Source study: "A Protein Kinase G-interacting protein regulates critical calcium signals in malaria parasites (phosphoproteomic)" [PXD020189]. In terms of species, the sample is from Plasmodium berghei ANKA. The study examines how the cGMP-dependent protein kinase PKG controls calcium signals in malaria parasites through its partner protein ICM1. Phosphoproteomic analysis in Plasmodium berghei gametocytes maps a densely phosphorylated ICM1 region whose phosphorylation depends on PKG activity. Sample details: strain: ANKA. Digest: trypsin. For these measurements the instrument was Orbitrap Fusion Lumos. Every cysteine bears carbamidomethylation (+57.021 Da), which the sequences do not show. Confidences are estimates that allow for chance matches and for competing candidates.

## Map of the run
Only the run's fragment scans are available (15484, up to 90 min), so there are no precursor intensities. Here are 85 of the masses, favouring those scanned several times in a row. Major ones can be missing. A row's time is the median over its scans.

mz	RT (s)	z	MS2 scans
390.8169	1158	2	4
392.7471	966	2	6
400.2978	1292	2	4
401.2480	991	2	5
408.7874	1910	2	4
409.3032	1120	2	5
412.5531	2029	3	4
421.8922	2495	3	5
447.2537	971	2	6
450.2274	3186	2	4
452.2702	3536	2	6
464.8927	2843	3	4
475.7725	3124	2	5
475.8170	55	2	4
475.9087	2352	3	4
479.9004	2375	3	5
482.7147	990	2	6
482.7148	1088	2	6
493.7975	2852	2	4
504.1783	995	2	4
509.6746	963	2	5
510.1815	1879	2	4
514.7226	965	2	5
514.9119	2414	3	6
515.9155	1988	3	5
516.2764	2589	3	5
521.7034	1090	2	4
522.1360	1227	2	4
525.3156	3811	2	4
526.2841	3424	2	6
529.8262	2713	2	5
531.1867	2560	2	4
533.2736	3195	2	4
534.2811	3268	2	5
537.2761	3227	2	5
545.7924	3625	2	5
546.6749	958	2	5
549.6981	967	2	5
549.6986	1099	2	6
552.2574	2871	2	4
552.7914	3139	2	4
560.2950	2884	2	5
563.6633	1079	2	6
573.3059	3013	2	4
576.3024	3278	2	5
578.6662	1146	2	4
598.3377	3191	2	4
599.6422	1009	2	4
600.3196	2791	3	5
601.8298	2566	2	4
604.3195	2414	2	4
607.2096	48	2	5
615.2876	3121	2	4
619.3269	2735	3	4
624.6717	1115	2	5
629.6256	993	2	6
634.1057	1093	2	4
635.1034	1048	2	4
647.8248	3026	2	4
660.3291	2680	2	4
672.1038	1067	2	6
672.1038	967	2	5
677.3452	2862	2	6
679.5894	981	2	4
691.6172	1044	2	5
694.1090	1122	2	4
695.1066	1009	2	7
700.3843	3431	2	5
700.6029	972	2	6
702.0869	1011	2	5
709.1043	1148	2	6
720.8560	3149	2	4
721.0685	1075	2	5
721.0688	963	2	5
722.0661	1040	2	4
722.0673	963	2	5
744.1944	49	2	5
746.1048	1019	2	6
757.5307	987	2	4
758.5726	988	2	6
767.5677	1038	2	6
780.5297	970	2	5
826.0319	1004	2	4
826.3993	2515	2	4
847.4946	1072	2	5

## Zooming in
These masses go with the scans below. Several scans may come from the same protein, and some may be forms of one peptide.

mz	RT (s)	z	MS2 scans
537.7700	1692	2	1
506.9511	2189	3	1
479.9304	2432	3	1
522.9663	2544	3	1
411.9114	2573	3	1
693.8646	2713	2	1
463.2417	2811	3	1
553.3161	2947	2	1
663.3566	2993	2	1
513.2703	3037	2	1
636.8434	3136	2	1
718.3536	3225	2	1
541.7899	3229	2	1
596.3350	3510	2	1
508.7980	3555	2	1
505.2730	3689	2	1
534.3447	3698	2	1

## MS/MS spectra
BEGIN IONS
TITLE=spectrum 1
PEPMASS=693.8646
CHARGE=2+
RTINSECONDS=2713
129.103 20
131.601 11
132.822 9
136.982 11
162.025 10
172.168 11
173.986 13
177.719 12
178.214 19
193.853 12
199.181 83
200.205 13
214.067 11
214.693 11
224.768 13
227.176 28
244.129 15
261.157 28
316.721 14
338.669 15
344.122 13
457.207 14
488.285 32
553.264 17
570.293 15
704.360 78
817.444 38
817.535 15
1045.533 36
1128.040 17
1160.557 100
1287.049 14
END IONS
Explained peaks: 261.157 y_2 +NK, 488.285 y_4 +NI, 704.360 y_6 +SE, 817.444 y_7 +L, 1045.533 y_9 +NN, 1160.557 y_10 +D, 227.176 b_2 +IL, 570.293 b_5 +DNN, 129.103 y_1-H2O, 244.129 y_2-NH3, 553.264 b_5-NH3, 199.181 a_2, 344.122 int(DNN), 457.207 int(LDNN)
Shortlist: {"ILDNNLSENINK": "99%"}
Protein: NOT family protein, putative (PBANKA_1025500, A0A509ANG5)

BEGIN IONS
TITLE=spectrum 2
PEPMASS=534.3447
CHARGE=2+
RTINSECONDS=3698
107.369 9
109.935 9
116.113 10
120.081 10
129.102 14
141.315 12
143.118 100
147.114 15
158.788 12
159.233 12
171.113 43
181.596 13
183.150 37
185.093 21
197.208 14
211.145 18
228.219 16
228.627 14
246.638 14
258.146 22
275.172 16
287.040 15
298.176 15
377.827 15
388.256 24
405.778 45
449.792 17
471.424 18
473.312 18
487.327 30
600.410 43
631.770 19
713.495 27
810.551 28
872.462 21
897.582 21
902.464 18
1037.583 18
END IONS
Explained peaks: 147.114 y_1 +K, 275.172 y_2 +Q, 388.256 y_3 +L, 487.327 y_4 +V, 600.410 y_5 +I, 713.495 y_6 +I, 810.551 y_7 +P, 405.778 y_7 2+, 897.582 y_8 +S, 171.113 b_2 +GI, 258.146 b_3 +S, 129.102 y_1-H2O, 143.118 a_2, 183.150 int(PI-CO), 185.093 int(SP), 211.145 int(PI), 298.176 int(ISP)
Shortlist: {"GISPIIVLQK": "99%"}
Protein: NOT family protein, putative (PBANKA_1025500, A0A509ANG5)

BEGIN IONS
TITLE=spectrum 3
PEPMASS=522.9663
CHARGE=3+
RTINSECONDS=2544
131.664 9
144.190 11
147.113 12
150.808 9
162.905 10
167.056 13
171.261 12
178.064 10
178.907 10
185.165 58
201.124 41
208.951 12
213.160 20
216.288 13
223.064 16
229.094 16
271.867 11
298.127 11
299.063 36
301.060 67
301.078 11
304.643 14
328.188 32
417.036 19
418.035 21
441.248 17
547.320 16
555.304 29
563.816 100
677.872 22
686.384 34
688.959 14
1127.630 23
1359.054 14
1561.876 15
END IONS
Explained peaks: 147.113 y_1 +K, 686.384 y_6, 563.816 y_10 2+, 677.872 y_12 2+ +DI, 213.160 b_2 +LV, 328.188 b_3 +D, 555.304 y_10-NH3 2+, 185.165 a_2, 441.248 int(PTNK)
Shortlist: {"LVDIPTNKPINTNK": "90%"}
Protein: NOT family protein, putative (PBANKA_1025500, A0A509ANG5)

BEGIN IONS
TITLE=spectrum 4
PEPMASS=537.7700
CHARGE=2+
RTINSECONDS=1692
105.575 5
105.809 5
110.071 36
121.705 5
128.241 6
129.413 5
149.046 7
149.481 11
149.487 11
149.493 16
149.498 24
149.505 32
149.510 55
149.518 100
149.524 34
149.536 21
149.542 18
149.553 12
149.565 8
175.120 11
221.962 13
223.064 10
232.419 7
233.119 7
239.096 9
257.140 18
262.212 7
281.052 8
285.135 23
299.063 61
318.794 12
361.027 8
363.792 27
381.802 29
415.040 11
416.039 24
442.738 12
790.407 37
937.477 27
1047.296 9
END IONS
Explained peaks: 175.120 y_1 +R, 790.407 y_7, 937.477 y_8 +F, 285.135 b_2 +HF, 257.140 a_2, 110.071 imm. H
Shortlist: {"HFANTSEIR": "90%"}
Protein: NOT family protein, putative (PBANKA_1025500, A0A509ANG5)

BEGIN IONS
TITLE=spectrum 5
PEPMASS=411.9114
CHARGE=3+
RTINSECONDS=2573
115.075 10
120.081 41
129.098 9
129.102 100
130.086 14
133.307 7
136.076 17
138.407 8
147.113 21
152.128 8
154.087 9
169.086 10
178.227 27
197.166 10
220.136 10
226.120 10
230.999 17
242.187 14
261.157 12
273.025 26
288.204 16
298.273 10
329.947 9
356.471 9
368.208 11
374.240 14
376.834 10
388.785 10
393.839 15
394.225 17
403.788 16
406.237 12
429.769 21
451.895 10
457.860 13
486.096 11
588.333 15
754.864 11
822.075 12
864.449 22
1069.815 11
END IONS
Explained peaks: 147.113 y_1 +K, 261.157 y_2 +N, 374.240 y_3 +L, 588.333 y_5 +DV, 864.449 y_7 +FE, 242.187 b_2 +KI, 129.102 y_1-H2O, 130.086 y_1-NH3, 406.237 precursor-NH3 3+, 120.081 imm. F
Shortlist: {"KIKFEDVLNK": "99%"}
Protein: Protein SOC1 (PBANKA_0720200, A0A509AHT1)

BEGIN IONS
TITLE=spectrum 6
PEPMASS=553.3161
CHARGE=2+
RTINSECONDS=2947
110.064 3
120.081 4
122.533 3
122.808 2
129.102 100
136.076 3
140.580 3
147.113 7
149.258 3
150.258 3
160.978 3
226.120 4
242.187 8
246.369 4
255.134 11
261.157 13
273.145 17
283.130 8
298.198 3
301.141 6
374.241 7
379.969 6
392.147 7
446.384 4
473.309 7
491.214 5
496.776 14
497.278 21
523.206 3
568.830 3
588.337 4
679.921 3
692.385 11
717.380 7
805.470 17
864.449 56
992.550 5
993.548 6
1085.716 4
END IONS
Against scan 5, this peptide measures about 128.09 Da lighter. Shared peaks include that scan's y_1, y_2, y_3, y_5 and y_7.
Explained peaks: 147.113 y_1 +K, 261.157 y_2 +N, 374.241 y_3 +L, 473.309 y_4 +V, 588.337 y_5 +D, 717.380 y_6 +E, 864.449 y_7 +F, 992.550 y_8 +K, 496.776 y_8 2+, 242.187 b_2 +IK, 129.102 y_1-H2O, 392.147 int(FED), 491.214 int(FEDV), 120.081 imm. F, 993.548 y_8 isotope
Shortlist: {"IKFEDVLNK": "99%"}
Protein: Protein SOC1 (PBANKA_0720200, A0A509AHT1)

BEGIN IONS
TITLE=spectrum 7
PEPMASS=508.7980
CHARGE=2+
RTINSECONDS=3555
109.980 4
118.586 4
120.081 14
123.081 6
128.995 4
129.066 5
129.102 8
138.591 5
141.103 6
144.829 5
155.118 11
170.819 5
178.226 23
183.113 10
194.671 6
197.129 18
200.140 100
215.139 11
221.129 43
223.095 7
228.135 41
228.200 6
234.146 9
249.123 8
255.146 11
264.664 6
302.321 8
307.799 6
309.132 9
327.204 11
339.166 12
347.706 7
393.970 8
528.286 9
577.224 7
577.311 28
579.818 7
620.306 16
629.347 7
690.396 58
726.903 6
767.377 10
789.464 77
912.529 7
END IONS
Explained peaks: 577.311 y_5, 690.396 y_6 +L, 789.464 y_7 +V, 228.135 b_2 +NI, 327.204 b_3 +V, 255.146 y_2-NH3, 200.140 a_2, 120.081 imm. F
Shortlist: {"NIVLSAFPR": "90%"}
Protein: NOT family protein, putative (PBANKA_1025500, A0A509ANG5)

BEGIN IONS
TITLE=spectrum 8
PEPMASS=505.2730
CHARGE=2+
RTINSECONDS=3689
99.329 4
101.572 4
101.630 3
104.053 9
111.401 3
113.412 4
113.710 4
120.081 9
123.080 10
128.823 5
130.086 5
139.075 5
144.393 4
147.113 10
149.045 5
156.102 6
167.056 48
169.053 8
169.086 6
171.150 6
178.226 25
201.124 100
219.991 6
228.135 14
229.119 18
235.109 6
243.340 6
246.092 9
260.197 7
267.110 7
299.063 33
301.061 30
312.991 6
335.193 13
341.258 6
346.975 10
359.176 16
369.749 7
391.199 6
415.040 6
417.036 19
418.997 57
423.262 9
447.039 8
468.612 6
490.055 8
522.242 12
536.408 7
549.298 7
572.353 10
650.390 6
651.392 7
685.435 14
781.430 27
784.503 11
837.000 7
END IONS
Explained peaks: 147.113 y_1 +K, 260.197 y_2 +I, 423.262 y_3 +Y, 650.390 y_5 +NI, 781.430 y_6 +M, 229.119 b_2 +DI, 130.086 y_1-NH3, 201.124 a_2, 359.176 int(IMN), 391.199 int(NIY), 522.242 int(MNIY), 104.053 imm. M
Shortlist: {"DIMNIYIK": "98%"}
Protein: Protein SOC1 (PBANKA_0720200, A0A509AHT1)

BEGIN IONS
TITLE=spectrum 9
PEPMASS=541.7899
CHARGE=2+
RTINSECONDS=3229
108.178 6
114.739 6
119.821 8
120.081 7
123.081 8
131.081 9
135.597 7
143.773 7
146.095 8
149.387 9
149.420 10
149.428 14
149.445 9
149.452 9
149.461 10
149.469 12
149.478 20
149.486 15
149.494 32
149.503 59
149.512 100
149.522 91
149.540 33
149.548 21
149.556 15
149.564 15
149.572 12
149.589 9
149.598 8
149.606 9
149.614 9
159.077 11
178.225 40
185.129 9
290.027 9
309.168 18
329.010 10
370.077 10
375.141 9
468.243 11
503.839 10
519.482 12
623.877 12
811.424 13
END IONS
Explained peaks: 468.243 y_4, 811.424 y_7 +TLE, 159.077 b_2 +SA, 131.081 a_2, 120.081 imm. F
Shortlist: {"SALTLESFSK": "55%"}
Protein: Uncharacterized protein (PBANKA_0912000, A0A509ALF6), if the peptide is right

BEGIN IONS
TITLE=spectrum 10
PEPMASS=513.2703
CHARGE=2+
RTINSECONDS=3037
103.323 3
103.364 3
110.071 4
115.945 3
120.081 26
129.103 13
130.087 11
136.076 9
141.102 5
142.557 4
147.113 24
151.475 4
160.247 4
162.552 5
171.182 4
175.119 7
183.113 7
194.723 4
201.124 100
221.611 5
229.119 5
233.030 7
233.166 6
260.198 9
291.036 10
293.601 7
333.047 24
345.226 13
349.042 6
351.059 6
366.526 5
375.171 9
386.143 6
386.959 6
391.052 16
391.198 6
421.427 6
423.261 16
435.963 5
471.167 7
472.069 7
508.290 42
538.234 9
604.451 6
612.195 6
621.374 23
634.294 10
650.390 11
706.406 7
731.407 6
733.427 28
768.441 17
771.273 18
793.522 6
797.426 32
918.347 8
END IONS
Compared with scan 8, the neutral mass is about 15.99 Da heavier. The peaks in common include scan 8's b_2, y_1, y_2, y_3 and y_5. Moved by the same mass: that scan's y_6 to 797.426.
Explained peaks: 147.113 y_1 +K, 260.198 y_2 +I, 423.261 y_3 +Y, 650.390 y_5 +NI, 797.426 y_6 +M[Oxidation], 229.119 b_2 +DI, 129.103 y_1-H2O, 130.087 y_1-NH3, 733.427 y_6-CH4SO, 201.124 a_2, 375.171 int(IM[Oxidation]N), 391.198 int(NIY), 538.234 int(M[Oxidation]NIY), 136.076 imm. Y
Shortlist: {"DIM[Oxidation]NIYIK": "99%"}
Protein: Protein SOC1 (PBANKA_0720200, A0A509AHT1)
Probable second peptide in the scan: HGEM[Oxidation]DGQFLYGIR, charge 3, m/z 513.57; its peaks: 175.119 y_1, 345.226 y_3, 471.167 b_4, 508.290 y_4, 621.374 y_5, 768.441 y_6, 771.273 b_7, 918.347 b_8

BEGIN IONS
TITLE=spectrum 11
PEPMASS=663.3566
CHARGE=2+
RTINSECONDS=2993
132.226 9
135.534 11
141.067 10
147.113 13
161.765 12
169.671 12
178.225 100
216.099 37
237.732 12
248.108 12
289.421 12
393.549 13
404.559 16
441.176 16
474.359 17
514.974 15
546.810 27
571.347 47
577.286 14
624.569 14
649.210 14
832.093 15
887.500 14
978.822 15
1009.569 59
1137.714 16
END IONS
Explained peaks: 147.113 y_1 +K, 571.347 y_5, 1009.569 y_9, 216.099 b_2 +TN, 546.810 y_10-H2O 2+
Shortlist: {"TNTPNNIPDIVK": "90%"}
Protein: NOT family protein, putative (PBANKA_1025500, A0A509ANG5)

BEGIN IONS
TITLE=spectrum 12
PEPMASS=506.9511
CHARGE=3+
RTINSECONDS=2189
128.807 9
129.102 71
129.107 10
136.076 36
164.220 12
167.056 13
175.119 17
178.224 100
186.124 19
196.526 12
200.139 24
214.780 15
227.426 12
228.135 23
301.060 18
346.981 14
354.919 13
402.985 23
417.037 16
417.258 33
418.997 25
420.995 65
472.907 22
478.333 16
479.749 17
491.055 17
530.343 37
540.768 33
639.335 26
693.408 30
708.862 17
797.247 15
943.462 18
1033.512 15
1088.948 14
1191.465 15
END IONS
Explained peaks: 175.119 y_1 +R, 417.258 y_3 +NK, 530.343 y_4 +I, 693.408 y_5 +Y, 639.335 y_10 2+, 1033.512 y_8-NH3, 136.076 imm. Y
Shortlist: {"KLNINENYINKR": "90%"}
Protein: NOT family protein, putative (PBANKA_1025500, A0A509ANG5)

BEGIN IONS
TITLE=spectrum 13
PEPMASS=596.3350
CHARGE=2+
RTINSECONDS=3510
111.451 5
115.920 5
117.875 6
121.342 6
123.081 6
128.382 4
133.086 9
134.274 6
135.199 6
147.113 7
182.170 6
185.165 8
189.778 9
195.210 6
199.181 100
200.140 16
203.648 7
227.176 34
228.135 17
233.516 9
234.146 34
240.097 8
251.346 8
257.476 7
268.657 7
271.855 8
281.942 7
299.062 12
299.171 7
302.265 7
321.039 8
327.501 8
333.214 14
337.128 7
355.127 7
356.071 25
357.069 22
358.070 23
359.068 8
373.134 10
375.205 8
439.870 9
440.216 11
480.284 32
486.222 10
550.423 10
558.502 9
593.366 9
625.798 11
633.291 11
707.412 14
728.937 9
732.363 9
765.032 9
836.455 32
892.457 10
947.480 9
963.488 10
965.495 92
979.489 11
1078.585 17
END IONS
Explained peaks: 147.113 y_1 +K, 234.146 y_2 +S, 333.214 y_3 +V, 480.284 y_4 +F, 593.366 y_5 +I, 707.412 y_6 +N, 836.455 y_7 +E, 965.495 y_8 +E, 1078.585 y_9 +L, 227.176 b_2 +LL, 947.480 y_8-H2O, 199.181 a_2, 200.140 int(NI-CO), 228.135 int(NI), 355.127 int(EEN-H2O), 373.134 int(EEN), 375.205 int(NIF), 486.222 int(LEEN)
Shortlist: {"LLEENIFVSK": "99%"}
Protein: Protein SOC1 (PBANKA_0720200, A0A509AHT1)

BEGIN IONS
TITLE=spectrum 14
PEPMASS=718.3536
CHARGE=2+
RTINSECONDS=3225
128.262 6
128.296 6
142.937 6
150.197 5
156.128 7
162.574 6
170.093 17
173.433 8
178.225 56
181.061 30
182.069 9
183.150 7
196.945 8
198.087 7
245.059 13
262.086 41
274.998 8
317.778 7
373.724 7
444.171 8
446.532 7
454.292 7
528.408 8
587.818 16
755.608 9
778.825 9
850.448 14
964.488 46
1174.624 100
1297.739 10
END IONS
Explained peaks: 850.448 y_7, 964.488 y_8 +N, 1174.624 y_10 +PI, 587.818 y_10 2+, 262.086 b_2 +NM[Oxidation], 198.087 b_2-CH4SO, 245.059 b_2-NH3
Shortlist: {"NM[Oxidation]PINSNDLFVR": "90%"}
Protein: NOT family protein, putative (PBANKA_1025500, A0A509ANG5)

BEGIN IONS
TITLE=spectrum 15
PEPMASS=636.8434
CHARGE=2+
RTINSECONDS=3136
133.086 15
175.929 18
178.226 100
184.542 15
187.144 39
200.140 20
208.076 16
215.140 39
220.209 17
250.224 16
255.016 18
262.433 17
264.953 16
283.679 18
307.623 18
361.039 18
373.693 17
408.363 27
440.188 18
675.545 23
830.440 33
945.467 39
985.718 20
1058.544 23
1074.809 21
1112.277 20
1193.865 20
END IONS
Explained peaks: 830.440 y_7, 945.467 y_8 +D, 1058.544 y_9 +I, 215.140 b_2 +IT, 187.144 a_2
Shortlist: {"ITIDNLNDINK": "90%"}
Protein: NOT family protein, putative (PBANKA_1025500, A0A509ANG5)

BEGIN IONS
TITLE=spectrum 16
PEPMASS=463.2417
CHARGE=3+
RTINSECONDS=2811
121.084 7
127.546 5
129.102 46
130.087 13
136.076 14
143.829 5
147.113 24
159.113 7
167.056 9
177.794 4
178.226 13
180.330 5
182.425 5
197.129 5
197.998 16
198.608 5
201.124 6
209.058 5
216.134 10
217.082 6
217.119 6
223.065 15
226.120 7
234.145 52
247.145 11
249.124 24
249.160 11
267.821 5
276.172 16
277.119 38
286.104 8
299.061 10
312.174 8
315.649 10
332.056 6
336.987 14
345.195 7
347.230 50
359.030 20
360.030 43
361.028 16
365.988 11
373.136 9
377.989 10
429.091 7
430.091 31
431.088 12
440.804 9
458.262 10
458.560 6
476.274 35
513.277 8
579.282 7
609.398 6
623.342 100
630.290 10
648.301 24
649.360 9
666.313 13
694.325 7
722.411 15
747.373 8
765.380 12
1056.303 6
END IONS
Explained peaks: 147.113 y_1 +K, 234.145 y_2 +S, 347.230 y_3 +L, 476.274 y_4 +E, 623.342 y_5 +F, 312.174 y_5 2+, 722.411 y_6 +V, 276.172 b_2 +FK, 579.282 b_5 +SES, 666.313 b_6 +S, 765.380 b_7 +V, 129.102 y_1-H2O, 130.087 y_1-NH3, 216.134 y_2-H2O, 217.119 y_2-NH3, 458.262 y_4-H2O, 345.195 b_3-H2O, 648.301 b_6-H2O, 747.373 b_7-H2O, 201.124 int(LS), 217.082 int(SE), 247.145 int(VF), 249.124 int(FE-CO), 277.119 int(FE)
Shortlist: {"FKSESSVFELSK": "99%"}
Protein: Protein SOC1 (PBANKA_0720200, A0A509AHT1)

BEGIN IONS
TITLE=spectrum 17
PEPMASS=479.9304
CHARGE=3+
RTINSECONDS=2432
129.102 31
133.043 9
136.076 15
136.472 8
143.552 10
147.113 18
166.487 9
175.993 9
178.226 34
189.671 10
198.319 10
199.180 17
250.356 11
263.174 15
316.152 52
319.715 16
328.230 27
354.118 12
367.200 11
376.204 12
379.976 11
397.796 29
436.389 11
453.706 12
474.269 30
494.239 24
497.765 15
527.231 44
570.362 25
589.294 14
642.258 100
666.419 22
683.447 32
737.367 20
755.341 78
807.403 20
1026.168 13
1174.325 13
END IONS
Explained peaks: 147.113 y_1 +K, 367.200 y_3 +GY, 527.231 y_4 +C, 642.258 y_5 +D, 755.341 y_6 +I, 129.102 b_2 2+ +KK, 570.362 b_5 +LEA, 683.447 b_6 +L, 666.419 b_6-NH3, 133.043 imm. C(cam), 136.076 imm. Y
Shortlist: {"KKLEALIDCGYK": "99%"}
Protein: Protein SOC1 (PBANKA_0720200, A0A509AHT1)
Probable second peptide in the scan: HNLEHAFDVAER, charge 3, m/z 479.90; its peaks: 474.269 y_4, 494.239 b_4, 589.294 y_5, 807.403 y_7

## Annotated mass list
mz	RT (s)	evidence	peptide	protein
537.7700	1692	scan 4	HFANTSEIR	NOT family protein, putative (A0A509ANG5)
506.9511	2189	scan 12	KLNINENYINKR	NOT family protein, putative (A0A509ANG5)
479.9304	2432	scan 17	KKLEALIDCGYK	Protein SOC1 (A0A509AHT1)
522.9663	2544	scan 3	LVDIPTNKPINTNK	NOT family protein, putative (A0A509ANG5)
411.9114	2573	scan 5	KIKFEDVLNK	Protein SOC1 (A0A509AHT1)
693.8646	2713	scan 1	ILDNNLSENINK	NOT family protein, putative (A0A509ANG5)
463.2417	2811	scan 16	FKSESSVFELSK	Protein SOC1 (A0A509AHT1)
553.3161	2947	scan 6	IKFEDVLNK	Protein SOC1 (A0A509AHT1)
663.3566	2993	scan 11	TNTPNNIPDIVK	NOT family protein, putative (A0A509ANG5)
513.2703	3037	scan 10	DIM[Oxidation]NIYIK	Protein SOC1 (A0A509AHT1)
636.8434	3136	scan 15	ITIDNLNDINK	NOT family protein, putative (A0A509ANG5)
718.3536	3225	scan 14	NM[Oxidation]PINSNDLFVR	NOT family protein, putative (A0A509ANG5)
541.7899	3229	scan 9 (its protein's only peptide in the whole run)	SALTLESFSK (uncertain)	Uncharacterized protein (A0A509ALF6), if the peptide is right (rests on one peptide)
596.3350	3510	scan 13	LLEENIFVSK	Protein SOC1 (A0A509AHT1)
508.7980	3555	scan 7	NIVLSAFPR	NOT family protein, putative (A0A509ANG5)
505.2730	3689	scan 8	DIMNIYIK	Protein SOC1 (A0A509AHT1)
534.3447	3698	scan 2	GISPIIVLQK	NOT family protein, putative (A0A509ANG5)

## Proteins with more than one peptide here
- Scans 1, 2, 3, 4, 7, 11, 12, 14 and 15: 9 peptides of NOT family protein, putative (PBANKA_1025500, A0A509ANG5). These scans cover residues 333-357, 1238-1249, 1505-1516, 1540-1548, 3403-3414, 3466-3477, 3622-3631 and 3803-3811 of its 4169 residues.
- Scans 5, 6, 8, 10, 13, 16 and 17: 6 peptides of Protein SOC1 (PBANKA_0720200, A0A509AHT1). These scans cover residues 5-16, 324-333, 521-530, 675-682 and 796-807 of its 1057 residues.